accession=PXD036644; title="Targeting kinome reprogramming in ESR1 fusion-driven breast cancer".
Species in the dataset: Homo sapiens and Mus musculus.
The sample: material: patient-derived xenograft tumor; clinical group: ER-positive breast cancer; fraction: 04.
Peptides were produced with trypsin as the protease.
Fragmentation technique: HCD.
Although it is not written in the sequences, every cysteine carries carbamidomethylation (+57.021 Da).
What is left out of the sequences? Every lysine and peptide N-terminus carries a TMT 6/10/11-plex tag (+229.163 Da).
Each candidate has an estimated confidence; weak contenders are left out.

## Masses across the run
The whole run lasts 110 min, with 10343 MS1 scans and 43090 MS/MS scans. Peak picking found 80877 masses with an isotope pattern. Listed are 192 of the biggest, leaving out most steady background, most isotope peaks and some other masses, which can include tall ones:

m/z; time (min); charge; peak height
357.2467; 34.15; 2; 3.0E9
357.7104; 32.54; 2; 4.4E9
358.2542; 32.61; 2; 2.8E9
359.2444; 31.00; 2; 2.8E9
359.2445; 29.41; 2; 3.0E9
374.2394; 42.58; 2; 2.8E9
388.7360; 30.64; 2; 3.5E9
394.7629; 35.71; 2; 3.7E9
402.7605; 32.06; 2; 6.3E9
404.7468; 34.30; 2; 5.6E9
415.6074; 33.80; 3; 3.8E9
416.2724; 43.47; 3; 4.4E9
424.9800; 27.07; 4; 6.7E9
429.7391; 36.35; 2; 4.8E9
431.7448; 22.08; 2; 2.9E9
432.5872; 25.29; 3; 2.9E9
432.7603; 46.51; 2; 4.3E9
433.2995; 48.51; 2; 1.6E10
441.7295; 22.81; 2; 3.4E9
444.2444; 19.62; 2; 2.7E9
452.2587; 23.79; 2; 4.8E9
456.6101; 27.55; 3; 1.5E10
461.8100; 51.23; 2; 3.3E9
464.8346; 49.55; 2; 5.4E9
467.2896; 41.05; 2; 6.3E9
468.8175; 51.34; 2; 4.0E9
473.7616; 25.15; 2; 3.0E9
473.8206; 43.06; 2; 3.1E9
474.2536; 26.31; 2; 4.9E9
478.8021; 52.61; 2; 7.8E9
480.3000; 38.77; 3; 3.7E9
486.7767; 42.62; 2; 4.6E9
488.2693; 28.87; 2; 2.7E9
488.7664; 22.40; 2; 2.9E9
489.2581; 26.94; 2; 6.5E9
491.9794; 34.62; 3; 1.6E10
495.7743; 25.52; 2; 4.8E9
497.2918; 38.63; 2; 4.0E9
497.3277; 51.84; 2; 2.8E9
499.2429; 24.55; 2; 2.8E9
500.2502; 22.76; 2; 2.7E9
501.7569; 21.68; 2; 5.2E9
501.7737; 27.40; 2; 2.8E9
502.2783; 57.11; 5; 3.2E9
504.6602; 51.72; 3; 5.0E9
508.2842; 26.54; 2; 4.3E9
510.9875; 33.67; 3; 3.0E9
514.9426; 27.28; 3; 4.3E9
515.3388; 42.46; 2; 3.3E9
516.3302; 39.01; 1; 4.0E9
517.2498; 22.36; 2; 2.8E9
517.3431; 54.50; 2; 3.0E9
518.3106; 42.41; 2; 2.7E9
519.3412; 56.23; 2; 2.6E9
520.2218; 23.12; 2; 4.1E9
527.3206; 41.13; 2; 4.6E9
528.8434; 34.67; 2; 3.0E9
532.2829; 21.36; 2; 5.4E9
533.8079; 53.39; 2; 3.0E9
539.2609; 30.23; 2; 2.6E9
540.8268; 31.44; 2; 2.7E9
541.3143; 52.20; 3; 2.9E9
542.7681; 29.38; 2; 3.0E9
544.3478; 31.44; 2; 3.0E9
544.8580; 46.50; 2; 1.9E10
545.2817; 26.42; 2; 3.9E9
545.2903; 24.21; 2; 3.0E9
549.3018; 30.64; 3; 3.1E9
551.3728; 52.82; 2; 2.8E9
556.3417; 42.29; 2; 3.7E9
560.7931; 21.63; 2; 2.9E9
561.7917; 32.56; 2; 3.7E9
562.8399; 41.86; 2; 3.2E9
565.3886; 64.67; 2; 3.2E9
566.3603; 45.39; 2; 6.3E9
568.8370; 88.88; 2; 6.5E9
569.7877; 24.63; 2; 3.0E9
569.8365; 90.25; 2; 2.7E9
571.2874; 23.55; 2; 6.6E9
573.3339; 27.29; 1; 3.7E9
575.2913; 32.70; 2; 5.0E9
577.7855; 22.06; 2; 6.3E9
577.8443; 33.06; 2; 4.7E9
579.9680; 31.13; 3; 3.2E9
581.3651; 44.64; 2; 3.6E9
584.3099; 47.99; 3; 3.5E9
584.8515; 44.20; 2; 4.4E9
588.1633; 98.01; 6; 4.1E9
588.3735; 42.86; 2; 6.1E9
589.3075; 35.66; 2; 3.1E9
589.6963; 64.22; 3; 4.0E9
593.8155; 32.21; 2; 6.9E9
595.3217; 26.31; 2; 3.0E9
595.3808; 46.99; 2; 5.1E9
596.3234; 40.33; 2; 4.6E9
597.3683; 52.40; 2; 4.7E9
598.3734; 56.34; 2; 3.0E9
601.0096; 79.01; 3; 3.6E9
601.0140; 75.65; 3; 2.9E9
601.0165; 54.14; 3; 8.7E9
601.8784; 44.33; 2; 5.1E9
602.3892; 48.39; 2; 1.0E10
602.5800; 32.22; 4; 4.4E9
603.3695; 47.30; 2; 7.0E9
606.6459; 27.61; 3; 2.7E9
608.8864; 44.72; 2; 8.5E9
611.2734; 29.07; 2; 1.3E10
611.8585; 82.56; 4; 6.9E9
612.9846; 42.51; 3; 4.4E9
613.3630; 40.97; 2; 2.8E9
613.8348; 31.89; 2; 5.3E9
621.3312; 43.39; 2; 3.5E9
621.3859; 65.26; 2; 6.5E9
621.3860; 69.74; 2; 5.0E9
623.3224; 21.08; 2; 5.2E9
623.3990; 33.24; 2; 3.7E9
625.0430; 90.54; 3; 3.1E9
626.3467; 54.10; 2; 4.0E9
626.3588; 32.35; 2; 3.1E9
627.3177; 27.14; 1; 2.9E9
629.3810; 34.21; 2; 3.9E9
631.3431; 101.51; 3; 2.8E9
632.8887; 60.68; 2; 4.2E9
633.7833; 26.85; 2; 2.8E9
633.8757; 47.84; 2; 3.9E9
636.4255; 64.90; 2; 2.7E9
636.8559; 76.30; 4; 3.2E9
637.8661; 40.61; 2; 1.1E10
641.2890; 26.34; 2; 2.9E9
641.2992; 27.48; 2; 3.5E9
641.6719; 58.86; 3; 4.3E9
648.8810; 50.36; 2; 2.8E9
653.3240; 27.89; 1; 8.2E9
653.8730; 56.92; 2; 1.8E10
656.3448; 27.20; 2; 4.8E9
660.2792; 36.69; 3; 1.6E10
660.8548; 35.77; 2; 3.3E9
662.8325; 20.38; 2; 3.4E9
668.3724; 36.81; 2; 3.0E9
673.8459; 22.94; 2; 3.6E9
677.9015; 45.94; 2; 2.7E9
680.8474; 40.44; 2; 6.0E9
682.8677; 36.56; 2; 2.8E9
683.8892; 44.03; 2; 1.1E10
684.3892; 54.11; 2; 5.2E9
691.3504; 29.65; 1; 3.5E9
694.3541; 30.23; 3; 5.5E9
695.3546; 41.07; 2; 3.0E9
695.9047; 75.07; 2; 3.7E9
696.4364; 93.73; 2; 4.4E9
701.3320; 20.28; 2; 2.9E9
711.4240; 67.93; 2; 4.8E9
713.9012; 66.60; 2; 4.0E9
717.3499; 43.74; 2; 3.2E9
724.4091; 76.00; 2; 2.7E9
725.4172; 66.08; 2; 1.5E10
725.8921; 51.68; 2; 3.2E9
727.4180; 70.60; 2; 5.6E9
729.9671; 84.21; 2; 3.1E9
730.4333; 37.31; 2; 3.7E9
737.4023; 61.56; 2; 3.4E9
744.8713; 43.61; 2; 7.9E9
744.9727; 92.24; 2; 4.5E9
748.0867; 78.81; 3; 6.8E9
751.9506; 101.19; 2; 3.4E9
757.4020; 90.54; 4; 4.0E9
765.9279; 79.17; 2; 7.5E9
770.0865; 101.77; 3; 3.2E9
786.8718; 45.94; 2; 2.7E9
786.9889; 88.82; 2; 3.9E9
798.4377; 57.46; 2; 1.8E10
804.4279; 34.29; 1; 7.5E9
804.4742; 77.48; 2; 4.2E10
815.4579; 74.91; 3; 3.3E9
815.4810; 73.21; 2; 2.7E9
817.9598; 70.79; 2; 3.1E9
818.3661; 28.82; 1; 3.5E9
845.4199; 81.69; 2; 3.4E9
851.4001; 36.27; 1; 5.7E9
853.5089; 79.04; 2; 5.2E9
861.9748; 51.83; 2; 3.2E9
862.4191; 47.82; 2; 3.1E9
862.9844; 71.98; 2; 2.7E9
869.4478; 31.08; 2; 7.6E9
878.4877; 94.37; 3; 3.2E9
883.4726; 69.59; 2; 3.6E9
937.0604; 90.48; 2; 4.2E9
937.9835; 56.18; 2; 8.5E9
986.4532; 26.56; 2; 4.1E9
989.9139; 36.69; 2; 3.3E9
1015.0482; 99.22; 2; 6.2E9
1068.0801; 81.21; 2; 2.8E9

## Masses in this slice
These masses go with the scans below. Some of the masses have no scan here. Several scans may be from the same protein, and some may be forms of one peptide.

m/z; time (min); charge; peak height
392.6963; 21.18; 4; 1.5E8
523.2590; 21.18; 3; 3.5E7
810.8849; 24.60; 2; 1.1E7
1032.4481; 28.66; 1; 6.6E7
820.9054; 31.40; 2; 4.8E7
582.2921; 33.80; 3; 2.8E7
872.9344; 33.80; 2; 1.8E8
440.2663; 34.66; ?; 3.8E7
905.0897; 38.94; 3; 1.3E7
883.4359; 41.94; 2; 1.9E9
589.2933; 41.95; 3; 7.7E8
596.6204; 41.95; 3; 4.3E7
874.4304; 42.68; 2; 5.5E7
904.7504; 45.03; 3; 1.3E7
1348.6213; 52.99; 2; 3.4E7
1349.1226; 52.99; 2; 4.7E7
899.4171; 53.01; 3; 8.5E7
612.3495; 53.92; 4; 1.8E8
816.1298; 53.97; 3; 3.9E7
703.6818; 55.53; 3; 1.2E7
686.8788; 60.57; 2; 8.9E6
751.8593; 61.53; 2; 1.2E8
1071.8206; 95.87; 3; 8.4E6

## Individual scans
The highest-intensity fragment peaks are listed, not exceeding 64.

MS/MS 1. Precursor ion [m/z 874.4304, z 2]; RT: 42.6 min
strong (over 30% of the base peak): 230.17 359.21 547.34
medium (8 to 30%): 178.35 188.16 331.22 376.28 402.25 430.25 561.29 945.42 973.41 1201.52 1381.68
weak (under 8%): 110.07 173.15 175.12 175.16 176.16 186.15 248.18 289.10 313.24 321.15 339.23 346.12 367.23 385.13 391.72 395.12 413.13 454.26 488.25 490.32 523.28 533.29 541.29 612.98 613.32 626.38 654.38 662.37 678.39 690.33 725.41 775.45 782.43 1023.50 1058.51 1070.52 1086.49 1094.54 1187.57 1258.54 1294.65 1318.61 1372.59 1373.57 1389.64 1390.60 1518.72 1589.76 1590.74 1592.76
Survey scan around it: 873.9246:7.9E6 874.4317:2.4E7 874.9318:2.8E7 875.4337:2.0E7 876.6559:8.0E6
Leading candidate: EAMED[Dehydrated]GEIDGNK, leaning; else EAMEDGE[Dehydrated]IDGNK, doubtful
Same sequence; the site is what is uncertain.
From: Nucleolin (NCL, P19338, Homo sapiens)
Fragment ions (first sequence):
tag ion 230.17
a1+ 331.22
b1+ 359.21
y1+ 376.28
a2+ 402.25
int. ED[Dehydrated]GE 413.13
b2+ 430.25
y2+ 490.32
a3+ 533.29
y3+ 547.34
b3+ 561.29
y4+ 662.37
b4+ 690.33
y5+ 775.45
a7+ 945.42
b7+ 973.41
a8+ 1058.51
b8+ 1086.49
y9+ 1187.57
b9+ 1201.52
b10+ 1258.54
y10+ 1318.61
b11+ 1372.59
y11+ 1389.64

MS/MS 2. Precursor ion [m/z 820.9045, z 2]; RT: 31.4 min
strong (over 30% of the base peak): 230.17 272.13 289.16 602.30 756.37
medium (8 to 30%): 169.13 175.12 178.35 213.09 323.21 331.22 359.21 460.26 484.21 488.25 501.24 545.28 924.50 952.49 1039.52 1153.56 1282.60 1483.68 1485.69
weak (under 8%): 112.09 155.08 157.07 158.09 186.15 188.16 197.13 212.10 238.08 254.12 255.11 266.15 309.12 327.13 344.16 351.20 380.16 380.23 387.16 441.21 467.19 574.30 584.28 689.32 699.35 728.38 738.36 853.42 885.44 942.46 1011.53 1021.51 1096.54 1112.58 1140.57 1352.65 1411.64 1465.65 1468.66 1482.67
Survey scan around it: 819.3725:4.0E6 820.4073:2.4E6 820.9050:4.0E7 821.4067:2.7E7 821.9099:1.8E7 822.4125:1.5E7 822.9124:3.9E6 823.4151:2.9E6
Leading candidate: EEGGPGPVSTPDNR, confident
From: E3 ubiquitin-protein ligase BRE1B (RNF40, O75150, Homo sapiens)
Fragment ions:
Imm-R-NH3 112.09
int. GP 155.08
y1-NH3+ 158.09
int. PV-CO 169.13
y1+ 175.12
int. PV 197.13
int. GGP 212.10
int. PD 213.09
tag ion 230.17
y2-NH3+ 272.13
y2+ 289.16
int. PDN 327.13
a1+ 331.22
int. PGPV 351.20
b1+ 359.21
y3-NH3+ 387.16
a2+ 460.26
y4-NH3+ 484.21
b2+ 488.25
y4+ 501.24
b3+ 545.28
a4+ 574.30
b4-H2O+ 584.28
b4+ 602.30
y6+ 689.32
b5+ 699.35
a6+ 728.38
b6-H2O+ 738.36
b6+ 756.37
b7+ 853.42
y8+ 885.44
a8+ 924.50
y9+ 942.46
b8+ 952.49
a9+ 1011.53
b9-H2O+ 1021.51
b9+ 1039.52
y11+ 1096.54
a10+ 1112.58
b10+ 1140.57
y12+ 1153.56
y13+ 1282.60
b12+ 1352.65

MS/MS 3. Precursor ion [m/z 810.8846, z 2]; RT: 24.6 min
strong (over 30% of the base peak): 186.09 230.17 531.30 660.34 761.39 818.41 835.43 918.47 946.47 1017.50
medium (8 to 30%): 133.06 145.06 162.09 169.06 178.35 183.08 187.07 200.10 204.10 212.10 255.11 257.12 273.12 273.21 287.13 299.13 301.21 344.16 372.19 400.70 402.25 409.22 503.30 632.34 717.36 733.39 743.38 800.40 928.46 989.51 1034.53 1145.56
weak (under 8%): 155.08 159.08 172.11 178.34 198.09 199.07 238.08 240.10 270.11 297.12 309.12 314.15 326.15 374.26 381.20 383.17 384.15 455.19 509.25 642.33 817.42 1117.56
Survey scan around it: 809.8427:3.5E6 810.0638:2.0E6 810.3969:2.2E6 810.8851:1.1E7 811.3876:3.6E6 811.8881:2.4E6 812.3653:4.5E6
Leading candidate: ATEETGQAQSGQAN, confident
From: Zinc finger transcription factor Trps1 (TRPS1, Q9UHF7, Homo sapiens)
Fragment ions:
y1+ 133.06
int. SG 145.06
int. TG 159.08
int. QA-CO 172.11
y2-H2O+ 186.09
y2-NH3+ 187.07
int. QA 200.10
y2+ 204.10
tag ion 230.17
int. QSG-H2O 255.11
int. GQA 257.12
int. QSG 273.12
a1+ 273.21
int. TGQ 287.13
b1+ 301.21
y3-H2O+ 314.15
int. AQSG 344.16
a2+ 374.26
b2+ 402.25
a3+ 503.30
b3+ 531.30
a4+ 632.34
b4-H2O+ 642.33
b4+ 660.34
a5+ 733.39
b5-H2O+ 743.38
b5+ 761.39
b6-H2O+ 800.40
b6+ 818.41
a7+ 918.47
b7-H2O+ 928.46
b7+ 946.47
a8+ 989.51
b8+ 1017.50
a9+ 1117.56
b9+ 1145.56

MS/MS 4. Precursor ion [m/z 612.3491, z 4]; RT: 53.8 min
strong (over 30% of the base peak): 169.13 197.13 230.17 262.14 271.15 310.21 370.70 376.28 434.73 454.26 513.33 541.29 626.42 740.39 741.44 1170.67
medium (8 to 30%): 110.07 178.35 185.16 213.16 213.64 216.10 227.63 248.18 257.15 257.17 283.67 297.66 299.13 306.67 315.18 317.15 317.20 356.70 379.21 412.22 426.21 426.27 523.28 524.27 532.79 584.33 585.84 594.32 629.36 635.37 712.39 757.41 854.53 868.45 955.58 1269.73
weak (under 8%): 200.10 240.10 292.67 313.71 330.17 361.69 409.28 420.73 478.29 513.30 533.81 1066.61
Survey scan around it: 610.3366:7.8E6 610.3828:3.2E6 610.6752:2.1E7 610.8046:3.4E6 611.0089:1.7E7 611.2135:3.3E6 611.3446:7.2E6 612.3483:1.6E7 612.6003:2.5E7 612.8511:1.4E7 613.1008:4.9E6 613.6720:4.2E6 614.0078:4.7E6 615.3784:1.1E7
Leading candidate: SHSAQQPVLVSQTLDIHK, confident
From: Zinc finger transcription factor Trps1 (TRPS1, Q9UHF7, Homo sapiens)
Fragment ions:
Imm-H 110.07
int. PV-CO 169.13
int. VL-CO 185.16
int. PV 197.13
int. AQ 200.10
int. VL 213.16
int. SQ 216.10
b2++ 227.63
tag ion 230.17
y2++ 257.17
b3-H2O++ 262.14
b3++ 271.15
b4-H2O++ 297.66
int. SQT-H2O 299.13
b4++ 306.67
int. PVL 310.21
y3++ 313.71
int. SQT 317.15
b1+ 317.20
int. TLD 330.17
b5-H2O++ 361.69
b5++ 370.70
y1+ 376.28
int. PVLV 409.28
b6-NH3++ 426.21
a2+ 426.27
b6++ 434.73
b2+ 454.26
y6++ 478.29
a3+ 513.30
y2+ 513.33
b3-H2O+ 523.28
b8-NH3++ 524.27
b8++ 532.79
y7-NH3++ 533.81
b3+ 541.29
y8++ 585.84
b4-H2O+ 594.32
y3+ 626.42
y9++ 635.37
a5+ 712.39
b5+ 740.39
y4+ 741.44
y5+ 854.53
b6+ 868.45
y6+ 955.58
y7-NH3+ 1066.61
y8+ 1170.67
y9+ 1269.73

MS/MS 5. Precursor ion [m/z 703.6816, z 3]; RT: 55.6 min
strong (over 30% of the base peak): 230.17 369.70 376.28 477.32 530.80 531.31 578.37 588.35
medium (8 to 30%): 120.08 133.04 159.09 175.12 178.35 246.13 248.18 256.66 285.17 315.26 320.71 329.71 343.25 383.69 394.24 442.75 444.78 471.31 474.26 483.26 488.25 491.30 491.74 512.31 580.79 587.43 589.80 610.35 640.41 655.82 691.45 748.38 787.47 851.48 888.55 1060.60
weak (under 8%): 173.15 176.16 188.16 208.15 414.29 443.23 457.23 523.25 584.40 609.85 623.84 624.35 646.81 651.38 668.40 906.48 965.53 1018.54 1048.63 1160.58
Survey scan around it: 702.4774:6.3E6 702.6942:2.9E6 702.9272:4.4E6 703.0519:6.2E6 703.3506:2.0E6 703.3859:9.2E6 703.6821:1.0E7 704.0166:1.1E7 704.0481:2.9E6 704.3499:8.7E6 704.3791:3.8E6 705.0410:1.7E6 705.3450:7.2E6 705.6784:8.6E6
Leading candidate: RGS[Phospho]GVFCANCLTTK, confident
From: Zinc finger transcription factor Trps1 (TRPS1, Q9UHF7, Homo sapiens)
Fragment ions:
Imm-F 120.08
Imm-C(cam) 133.04
tag ion 230.17
b3-H3PO4++ 256.66
b4-H3PO4++ 285.17
y1+ 376.28
b5++ 383.69
b6++ 457.23
y2+ 477.32
y6++ 483.26
b7-H3PO4++ 488.25
b3-H3PO4+ 512.31
y3+ 578.37
b9-H3PO4++ 580.79
y8-H2O++ 589.80
b5-H3PO4+ 668.40
y4+ 691.45
y5+ 851.48
y6+ 965.53
b9-H3PO4+ 1160.58

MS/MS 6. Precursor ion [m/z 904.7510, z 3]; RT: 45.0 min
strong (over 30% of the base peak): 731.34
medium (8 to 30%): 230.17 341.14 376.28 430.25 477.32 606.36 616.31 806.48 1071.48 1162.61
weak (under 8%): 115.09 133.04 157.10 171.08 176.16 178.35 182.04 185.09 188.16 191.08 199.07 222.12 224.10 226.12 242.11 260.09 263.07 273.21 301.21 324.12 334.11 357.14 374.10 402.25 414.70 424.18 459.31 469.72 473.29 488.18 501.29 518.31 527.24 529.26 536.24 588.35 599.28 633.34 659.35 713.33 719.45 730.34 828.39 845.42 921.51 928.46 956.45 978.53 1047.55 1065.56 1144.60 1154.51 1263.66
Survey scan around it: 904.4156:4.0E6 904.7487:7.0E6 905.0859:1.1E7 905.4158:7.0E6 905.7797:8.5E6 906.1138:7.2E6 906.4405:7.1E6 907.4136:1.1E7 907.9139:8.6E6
Leading candidate: AEADDPQDM[Oxidation]ACTPSGDSLETK, confident
From: Zinc finger transcription factor Trps1 (TRPS1, Q9UHF7, Homo sapiens)
Fragment ions:
Imm-C(cam) 133.04
int. PS-CO 157.10
int. PS 185.09
int. PSG-H2O 224.10
int. PQ 226.12
tag ion 230.17
int. PSG 242.11
int. SGD 260.09
int. DM[Oxidation] 263.07
a1+ 273.21
b1+ 301.21
int. DM[Oxidation]A 334.11
int. DPQ 341.14
int. PSGD 357.14
y1+ 376.28
a2+ 402.25
b2+ 430.25
y2-H2O+ 459.31
a3+ 473.29
y2+ 477.32
int. PQDM[Oxidation] 488.18
b3+ 501.29
y3-H2O+ 588.35
y3+ 606.36
b4+ 616.31
b5-H2O+ 713.33
y4+ 719.45
b5+ 731.34
y5+ 806.48
b6+ 828.39
y6+ 921.51
a7+ 928.46
b7+ 956.45
y7+ 978.53
y8-H2O+ 1047.55
y8+ 1065.56
b8+ 1071.48
y9-H2O+ 1144.60
b9-CH4SO+ 1154.51
y9+ 1162.61
y10+ 1263.66

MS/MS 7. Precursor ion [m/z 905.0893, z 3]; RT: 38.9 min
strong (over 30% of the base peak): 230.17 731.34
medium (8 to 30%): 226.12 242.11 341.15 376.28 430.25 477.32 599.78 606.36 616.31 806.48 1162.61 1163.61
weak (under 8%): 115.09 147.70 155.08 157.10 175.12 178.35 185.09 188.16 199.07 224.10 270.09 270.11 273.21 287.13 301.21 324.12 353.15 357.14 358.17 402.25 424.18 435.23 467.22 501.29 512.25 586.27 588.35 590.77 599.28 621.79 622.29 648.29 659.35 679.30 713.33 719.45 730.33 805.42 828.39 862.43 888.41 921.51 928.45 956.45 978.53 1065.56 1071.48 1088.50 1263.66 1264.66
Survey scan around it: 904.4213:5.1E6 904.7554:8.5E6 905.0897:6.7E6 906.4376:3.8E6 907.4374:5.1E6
Leading candidate: AEADDPQDM[Oxidation]ACTPSGDSLETK via the M+1 peak, fairly confident
From: Zinc finger transcription factor Trps1 (TRPS1, Q9UHF7, Homo sapiens)
Fragment ions:
int. PS-CO 157.10
int. PS 185.09
int. PSG-H2O 224.10
int. PQ 226.12
tag ion 230.17
int. PSG 242.11
a1+ 273.21
b1+ 301.21
int. DPQ 341.15
int. PSGD 357.14
y1+ 376.28
a2+ 402.25
b2+ 430.25
y2+ 477.32
b3+ 501.29
y3-H2O+ 588.35
y3+ 606.36
b4+ 616.31
b5-H2O+ 713.33
y4+ 719.45
b5+ 731.34
y5+ 806.48
b6+ 828.39
y6+ 921.51
a7+ 928.45
b7+ 956.45
y7+ 978.53
y8+ 1065.56
b8+ 1071.48
y9+ 1162.61
y9+ iso1 1163.61
y10+ 1263.66
y10+ iso1 1264.66

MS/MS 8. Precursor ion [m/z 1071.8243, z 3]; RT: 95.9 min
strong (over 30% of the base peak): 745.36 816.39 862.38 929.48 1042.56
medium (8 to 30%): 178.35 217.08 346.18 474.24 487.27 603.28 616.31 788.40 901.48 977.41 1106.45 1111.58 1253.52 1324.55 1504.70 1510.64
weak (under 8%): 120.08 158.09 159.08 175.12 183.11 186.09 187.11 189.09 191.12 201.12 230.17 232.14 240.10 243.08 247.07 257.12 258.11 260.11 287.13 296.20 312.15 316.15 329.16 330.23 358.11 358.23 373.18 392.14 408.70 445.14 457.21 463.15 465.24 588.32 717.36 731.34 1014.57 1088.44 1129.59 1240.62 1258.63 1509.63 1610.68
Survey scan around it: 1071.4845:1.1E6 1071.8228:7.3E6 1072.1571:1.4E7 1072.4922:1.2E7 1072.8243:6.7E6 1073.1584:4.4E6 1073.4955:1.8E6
Leading candidate: QEEEALLSEMDVTGQAFEDMQEQNGR, confident
From: E3 ubiquitin-protein ligase BRE1B (RNF40, O75150, Homo sapiens)
Fragment ions:
Imm-F 120.08
y1-NH3+ 158.09
int. TG 159.08
y1+ 175.12
int. LS-H2O 183.11
int. GQ 186.09
int. SE-CO 189.09
int. LS 201.12
int. SE 217.08
tag ion 230.17
y2+ 232.14
int. QE-H2O 240.10
int. MD 247.07
int. GQA 257.12
int. QE 258.11
int. MQ 260.11
int. TGQ 287.13
int. DVT 316.15
y3-NH3+ 329.16
a1+ 330.23
y3+ 346.18
b1+ 358.23
int. FED 392.14
y4-NH3+ 457.21
int. SEMD 463.15
y4+ 474.24
b2+ 487.27
a3+ 588.32
y5+ 603.28
b3+ 616.31
a4+ 717.36
y6+ 731.34
b4+ 745.36
a5+ 788.40
b5+ 816.39
y7+ 862.38
a6+ 901.48
b6+ 929.48
y8+ 977.41
a7+ 1014.57
b7+ 1042.56
y9-H2O+ 1088.44
y9+ 1106.45
b8-H2O+ 1111.58
b8+ 1129.59
b9-H2O+ 1240.62
y10+ 1253.52
b9+ 1258.63
y11+ 1324.55
b11+ 1504.70
y13+ 1509.63
y13+ iso1 1510.64
y14+ 1610.68

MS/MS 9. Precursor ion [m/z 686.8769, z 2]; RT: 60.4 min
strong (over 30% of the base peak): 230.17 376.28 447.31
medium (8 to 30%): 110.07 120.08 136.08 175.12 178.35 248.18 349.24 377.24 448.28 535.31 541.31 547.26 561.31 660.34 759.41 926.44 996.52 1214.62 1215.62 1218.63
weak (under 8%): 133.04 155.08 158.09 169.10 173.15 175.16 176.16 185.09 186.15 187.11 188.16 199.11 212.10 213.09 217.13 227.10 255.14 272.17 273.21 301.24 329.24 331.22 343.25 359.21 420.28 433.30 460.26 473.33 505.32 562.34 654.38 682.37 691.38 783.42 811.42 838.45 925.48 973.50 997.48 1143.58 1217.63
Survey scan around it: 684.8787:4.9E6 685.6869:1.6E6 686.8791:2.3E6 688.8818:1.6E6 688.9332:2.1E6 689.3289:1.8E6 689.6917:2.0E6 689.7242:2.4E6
Leading candidate: FASFEDAK, confident
From: Nucleolin (NCL, P19338, Homo sapiens)
Fragment ions:
Imm-F 120.08
tag ion 230.17
a1+ 349.24
y1+ 376.28
b1+ 377.24
a2+ 420.28
y2+ 447.31
b2+ 448.28
b3+ 535.31
y3+ 562.34
a4+ 654.38
b4+ 682.37
y4+ 691.38
a5+ 783.42
b5+ 811.42
y5+ 838.45
y6+ 925.48
b6+ 926.44
y7+ 996.52
b7+ 997.48

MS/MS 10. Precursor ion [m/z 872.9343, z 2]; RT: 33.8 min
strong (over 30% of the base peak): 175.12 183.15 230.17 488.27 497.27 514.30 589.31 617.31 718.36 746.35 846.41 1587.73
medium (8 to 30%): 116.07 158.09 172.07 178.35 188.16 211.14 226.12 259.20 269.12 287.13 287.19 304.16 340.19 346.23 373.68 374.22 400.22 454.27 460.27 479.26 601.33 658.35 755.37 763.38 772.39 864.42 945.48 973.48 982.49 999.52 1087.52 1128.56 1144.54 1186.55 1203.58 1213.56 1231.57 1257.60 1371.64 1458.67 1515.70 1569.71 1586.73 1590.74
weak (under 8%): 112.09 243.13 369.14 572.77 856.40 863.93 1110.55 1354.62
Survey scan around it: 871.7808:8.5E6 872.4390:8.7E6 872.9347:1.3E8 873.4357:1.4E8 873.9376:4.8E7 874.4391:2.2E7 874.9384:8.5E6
Leading candidate: GSNEEQVNGSPLER, confident
From: Zinc finger transcription factor Trps1 (TRPS1, Q9UHF7, Homo sapiens)
Fragment ions:
Imm-R-NH3 112.09
y1-NH3+ 158.09
int. NG 172.07
y1+ 175.12
int. PL-CO 183.15
int. PL 211.14
tag ion 230.17
int. LE 243.13
a1+ 259.20
y2-NH3+ 287.13
b1+ 287.19
y2+ 304.16
int. PLE 340.19
a2+ 346.23
b2+ 374.22
y3-NH3+ 400.22
a3+ 460.27
b3+ 488.27
y4-NH3+ 497.27
y4+ 514.30
a4+ 589.31
y5+ 601.33
b4+ 617.31
y6+ 658.35
a5+ 718.36
b5+ 746.35
y7-NH3+ 755.37
y7+ 772.39
b6-H2O+ 856.40
precursor-H2O++ 863.93
precursor-NH3++ 864.42
a7+ 945.48
b7+ 973.48
y9-NH3+ 982.49
y9+ 999.52
b8+ 1087.52
y10-H2O+ 1110.55
y10+ 1128.56
b9+ 1144.54
a10+ 1203.58
b10-H2O+ 1213.56
b10+ 1231.57
y11+ 1257.60
y12-NH3+ 1354.62
y12+ 1371.64
y13+ 1458.67

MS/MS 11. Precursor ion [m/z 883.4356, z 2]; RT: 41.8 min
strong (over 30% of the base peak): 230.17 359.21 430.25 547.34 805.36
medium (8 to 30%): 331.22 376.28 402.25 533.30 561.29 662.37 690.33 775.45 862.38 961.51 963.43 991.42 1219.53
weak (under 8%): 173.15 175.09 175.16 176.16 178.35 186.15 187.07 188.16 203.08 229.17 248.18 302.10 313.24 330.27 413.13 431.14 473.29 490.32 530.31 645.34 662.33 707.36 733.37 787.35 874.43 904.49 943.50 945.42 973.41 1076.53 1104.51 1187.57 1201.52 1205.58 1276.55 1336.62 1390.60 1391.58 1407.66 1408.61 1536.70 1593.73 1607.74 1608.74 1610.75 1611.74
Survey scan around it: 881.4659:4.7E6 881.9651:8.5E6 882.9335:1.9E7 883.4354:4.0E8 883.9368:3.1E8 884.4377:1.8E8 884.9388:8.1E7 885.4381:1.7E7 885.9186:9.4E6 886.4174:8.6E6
Leading candidate: EAMEDGEIDGNK, confident
From: Nucleolin (NCL, P19338, Homo sapiens)
Fragment ions:
int. AM-CO 175.09
int. GE 187.07
int. AM 203.08
tag ion 230.17
int. EDG 302.10
a1+ 331.22
b1+ 359.21
y1+ 376.28
a2+ 402.25
b2+ 430.25
int. EDGE 431.14
y2-NH3+ 473.29
y2+ 490.32
y3-NH3+ 530.31
a3+ 533.30
y3+ 547.34
b3+ 561.29
y4-NH3+ 645.34
a4+ 662.33
y4+ 662.37
b4+ 690.33
y5+ 775.45
b5-H2O+ 787.35
b5+ 805.36
b6+ 862.38
precursor-H2O++ 874.43
y6+ 904.49
y7-H2O+ 943.50
y7+ 961.51
a7+ 963.43
b7-H2O+ 973.41
b7+ 991.42
y8+ 1076.53
b8+ 1104.51
y9-H2O+ 1187.57
b9-H2O+ 1201.52
y9+ 1205.58
b9+ 1219.53
b10+ 1276.55
y10+ 1336.62
b11+ 1390.60
y11+ 1407.66

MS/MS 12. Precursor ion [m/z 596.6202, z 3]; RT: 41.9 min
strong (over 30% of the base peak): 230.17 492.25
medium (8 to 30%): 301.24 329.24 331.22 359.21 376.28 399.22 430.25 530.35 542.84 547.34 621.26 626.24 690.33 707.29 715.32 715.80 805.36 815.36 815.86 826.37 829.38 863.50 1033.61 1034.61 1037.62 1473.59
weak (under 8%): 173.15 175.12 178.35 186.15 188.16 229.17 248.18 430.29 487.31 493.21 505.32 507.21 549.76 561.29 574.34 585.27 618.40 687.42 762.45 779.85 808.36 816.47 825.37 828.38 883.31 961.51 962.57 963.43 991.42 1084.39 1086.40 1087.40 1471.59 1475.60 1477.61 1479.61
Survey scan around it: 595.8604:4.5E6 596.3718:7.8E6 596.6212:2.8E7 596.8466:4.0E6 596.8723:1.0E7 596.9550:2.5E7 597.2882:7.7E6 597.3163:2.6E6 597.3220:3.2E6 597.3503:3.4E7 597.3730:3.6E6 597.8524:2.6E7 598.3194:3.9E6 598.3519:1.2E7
Leading candidate: no peptide assigned

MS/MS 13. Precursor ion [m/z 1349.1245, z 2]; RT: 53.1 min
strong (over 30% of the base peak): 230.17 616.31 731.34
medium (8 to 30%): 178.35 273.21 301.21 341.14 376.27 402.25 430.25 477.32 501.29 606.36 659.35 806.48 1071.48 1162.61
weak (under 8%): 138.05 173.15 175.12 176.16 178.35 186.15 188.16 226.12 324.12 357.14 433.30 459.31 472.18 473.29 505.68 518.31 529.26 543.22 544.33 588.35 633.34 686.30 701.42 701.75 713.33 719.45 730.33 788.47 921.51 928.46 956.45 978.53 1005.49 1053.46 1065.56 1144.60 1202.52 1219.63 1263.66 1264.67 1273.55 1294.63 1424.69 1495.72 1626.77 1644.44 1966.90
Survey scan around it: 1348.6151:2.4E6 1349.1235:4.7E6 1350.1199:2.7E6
Leading candidate: AEADDPQDMACTPSGDSLETK via the M+1 peak, confident
From: Zinc finger transcription factor Trps1 (TRPS1, Q9UHF7, Homo sapiens)
Fragment ions:
int. PQ 226.12
tag ion 230.17
a1+ 273.21
b1+ 301.21
int. DPQ 341.14
int. PSGD 357.14
y1+ 376.27
a2+ 402.25
b2+ 430.25
y2-H2O+ 459.31
int. PQDM 472.18
a3+ 473.29
y2+ 477.32
b3+ 501.29
int. PQDMA 543.22
y3-H2O+ 588.35
y3+ 606.36
b4+ 616.31
b5-H2O+ 713.33
y4+ 719.45
b5+ 731.34
y5-H2O+ 788.47
y5+ 806.48
y6+ 921.51
a7+ 928.46
b7+ 956.45
y7+ 978.53
b8-H2O+ 1053.46
y8+ 1065.56
b8+ 1071.48
y9-H2O+ 1144.60
y9+ 1162.61
b9+ 1202.52
y10+ 1263.66
y10+ iso1 1264.67
b10+ 1273.55

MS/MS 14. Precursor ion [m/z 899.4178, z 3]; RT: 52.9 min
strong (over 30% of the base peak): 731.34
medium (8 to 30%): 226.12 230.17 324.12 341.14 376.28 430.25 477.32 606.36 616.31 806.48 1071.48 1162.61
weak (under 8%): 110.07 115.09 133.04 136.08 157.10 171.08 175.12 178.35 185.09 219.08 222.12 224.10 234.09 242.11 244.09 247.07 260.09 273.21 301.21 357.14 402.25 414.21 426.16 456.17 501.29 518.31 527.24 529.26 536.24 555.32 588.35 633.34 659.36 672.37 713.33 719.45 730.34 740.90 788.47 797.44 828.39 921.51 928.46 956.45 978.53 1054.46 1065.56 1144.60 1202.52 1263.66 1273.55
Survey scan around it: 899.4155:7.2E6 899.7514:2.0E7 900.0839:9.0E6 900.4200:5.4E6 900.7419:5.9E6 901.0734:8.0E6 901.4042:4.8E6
Relative to scan 6, the neutral mass is about 16.00 Da lighter. The peaks in common include scan 6's y3+, y4+, y5+, y6+, y7+, y8+, y9+ and y10+.
Leading candidate: AEADDPQDMACTPSGDSLETK, confident
From: Zinc finger transcription factor Trps1 (TRPS1, Q9UHF7, Homo sapiens)
Fragment ions:
Imm-C(cam) 133.04
int. PS-CO 157.10
int. PS 185.09
int. DM-CO 219.08
int. PSG-H2O 224.10
int. PQ 226.12
tag ion 230.17
int. PSG 242.11
int. QD 244.09
int. DM 247.07
int. SGD 260.09
a1+ 273.21
b1+ 301.21
int. DPQ 341.14
int. PSGD 357.14
y1+ 376.28
a2+ 402.25
b2+ 430.25
int. DDPQ 456.17
y2+ 477.32
b3+ 501.29
y3-H2O+ 588.35
y3+ 606.36
b4+ 616.31
b5-H2O+ 713.33
y4+ 719.45
b5+ 731.34
y5-H2O+ 788.47
y5+ 806.48
b6+ 828.39
y6+ 921.51
a7+ 928.46
b7+ 956.45
y7+ 978.53
b8-NH3+ 1054.46
y8+ 1065.56
b8+ 1071.48
y9-H2O+ 1144.60
y9+ 1162.61
b9+ 1202.52
y10+ 1263.66
b10+ 1273.55

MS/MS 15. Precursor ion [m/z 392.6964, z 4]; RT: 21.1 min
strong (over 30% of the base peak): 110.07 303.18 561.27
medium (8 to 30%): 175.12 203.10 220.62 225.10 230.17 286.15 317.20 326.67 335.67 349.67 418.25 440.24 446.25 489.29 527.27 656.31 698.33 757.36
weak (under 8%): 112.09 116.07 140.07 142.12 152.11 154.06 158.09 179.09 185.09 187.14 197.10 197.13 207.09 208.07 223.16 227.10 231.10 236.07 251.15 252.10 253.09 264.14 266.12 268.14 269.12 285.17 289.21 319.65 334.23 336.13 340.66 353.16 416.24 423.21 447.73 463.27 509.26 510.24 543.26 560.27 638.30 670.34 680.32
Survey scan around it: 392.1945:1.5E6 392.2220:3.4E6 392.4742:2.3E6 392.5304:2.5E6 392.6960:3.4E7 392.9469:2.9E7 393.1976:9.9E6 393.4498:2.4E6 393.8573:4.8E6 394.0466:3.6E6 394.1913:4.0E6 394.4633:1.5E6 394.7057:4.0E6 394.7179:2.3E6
Leading candidate: SEDHLTESHQR, confident
From: Zinc finger transcription factor Trps1 (TRPS1, Q9UHF7, Homo sapiens)
Fragment ions:
Imm-H 110.07
Imm-R-NH3 112.09
y1-NH3+ 158.09
y1+ 175.12
int. SH-CO 197.10
int. TE-CO 203.10
int. SH-H2O 207.09
y3++ 220.62
int. HL-CO 223.16
int. SH 225.10
tag ion 230.17
int. TE 231.10
int. HL 251.15
int. DH 253.09
y4++ 264.14
int. HQ 266.12
y2-H2O+ 285.17
y2-NH3+ 286.15
a1+ 289.21
y2+ 303.18
b1+ 317.20
y5-H2O++ 319.65
b4-H2O++ 340.66
b4++ 349.67
int. SHQ 353.16
a2+ 418.25
y3-NH3+ 423.21
y3+ 440.24
b2+ 446.25
b6-H2O++ 447.73
y4-H2O+ 509.26
y4-NH3+ 510.24
y4+ 527.27
b3-H2O+ 543.26
b3+ 561.27
y5-H2O+ 638.30
y5+ 656.31
a4+ 670.34
b4-H2O+ 680.32
b4+ 698.33
y6+ 757.36

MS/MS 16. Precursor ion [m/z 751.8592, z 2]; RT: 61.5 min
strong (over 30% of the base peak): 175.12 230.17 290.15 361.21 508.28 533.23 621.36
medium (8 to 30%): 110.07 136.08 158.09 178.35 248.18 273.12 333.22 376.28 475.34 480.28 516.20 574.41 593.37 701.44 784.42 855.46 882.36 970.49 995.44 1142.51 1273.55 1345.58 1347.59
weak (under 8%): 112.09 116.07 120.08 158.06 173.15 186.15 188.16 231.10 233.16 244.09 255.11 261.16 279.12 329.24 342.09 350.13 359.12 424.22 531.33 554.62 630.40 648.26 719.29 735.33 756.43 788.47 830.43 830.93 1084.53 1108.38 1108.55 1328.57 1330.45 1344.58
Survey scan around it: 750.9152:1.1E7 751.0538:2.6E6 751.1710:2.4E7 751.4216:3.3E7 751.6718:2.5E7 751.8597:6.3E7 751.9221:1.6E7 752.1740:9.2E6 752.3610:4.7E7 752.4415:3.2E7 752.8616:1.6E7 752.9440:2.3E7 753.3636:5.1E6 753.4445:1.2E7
Leading candidate: MFLYADNEDR, confident
From: Vacuolar protein sorting-associated protein VTA1 homolog (VTA1, Q9NP79, Homo sapiens)
Fragment ions:
Imm-R-NH3 112.09
Imm-F 120.08
Imm-Y 136.08
y1-NH3+ 158.09
y1+ 175.12
tag ion 230.17
int. FL-CO 233.16
int. NE 244.09
int. FL 261.16
y2-NH3+ 273.12
y2+ 290.15
a1+ 333.22
int. YAD 350.13
int. DNE 359.12
b1+ 361.21
int. FLY 424.22
a2+ 480.28
b2+ 508.28
y4-NH3+ 516.20
y4+ 533.23
a3+ 593.37
b3+ 621.36
y5+ 648.26
y6+ 719.29
a4+ 756.43
b4+ 784.42
b5+ 855.46
y7+ 882.36
b6+ 970.49
y8+ 995.44
b7+ 1084.53
y9+ 1142.51

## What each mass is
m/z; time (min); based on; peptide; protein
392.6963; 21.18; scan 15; SEDHLTESHQR; TRPS1
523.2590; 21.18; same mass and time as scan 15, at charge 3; SEDHLTESHQR; TRPS1
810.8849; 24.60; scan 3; ATEETGQAQSGQAN; TRPS1
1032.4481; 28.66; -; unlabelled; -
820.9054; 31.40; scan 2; EEGGPGPVSTPDNR; RNF40
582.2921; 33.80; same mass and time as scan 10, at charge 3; GSNEEQVNGSPLER; TRPS1
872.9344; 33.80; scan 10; GSNEEQVNGSPLER; TRPS1
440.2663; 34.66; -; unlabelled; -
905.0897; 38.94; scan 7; AEADDPQDM[Oxidation]ACTPSGDSLETK via the M+1 peak; TRPS1
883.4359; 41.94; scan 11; EAMEDGEIDGNK; NCL
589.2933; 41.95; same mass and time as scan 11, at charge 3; EAMEDGEIDGNK; NCL
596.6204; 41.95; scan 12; unlabelled; -
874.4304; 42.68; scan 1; EAMED[Dehydrated]GEIDGNK (site uncertain); NCL
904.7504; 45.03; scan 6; AEADDPQDM[Oxidation]ACTPSGDSLETK; TRPS1
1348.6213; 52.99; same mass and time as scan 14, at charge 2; AEADDPQDMACTPSGDSLETK; TRPS1
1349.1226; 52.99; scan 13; AEADDPQDMACTPSGDSLETK via the M+1 peak; TRPS1
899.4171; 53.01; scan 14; AEADDPQDMACTPSGDSLETK; TRPS1
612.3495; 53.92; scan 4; SHSAQQPVLVSQTLDIHK; TRPS1
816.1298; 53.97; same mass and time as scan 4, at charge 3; SHSAQQPVLVSQTLDIHK; TRPS1
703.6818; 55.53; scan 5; RGS[Phospho]GVFCANCLTTK; TRPS1
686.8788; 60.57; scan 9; FASFEDAK; NCL
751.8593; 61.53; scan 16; MFLYADNEDR; VTA1
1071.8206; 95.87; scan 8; QEEEALLSEMDVTGQAFEDMQEQNGR; RNF40

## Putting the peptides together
- Scans 1, 9 and 11: 2 peptides of Nucleolin (NCL, P19338, Homo sapiens). These scans cover residues 530-537 and 628-639 of its 710 residues.
- Scans 2 and 8: 2 peptides of E3 ubiquitin-protein ligase BRE1B (RNF40, O75150, Homo sapiens). These scans cover residues 548-561 and 749-774 of its 1001 residues.
- Scans 3, 4, 5, 6, 7, 10, 13, 14 and 15: 6 peptides of Zinc finger transcription factor Trps1 (TRPS1, Q9UHF7, Homo sapiens). These scans cover residues 131-151, 160-173, 890-903, 969-982, 984-994 and 1013-1030 of its 1281 residues.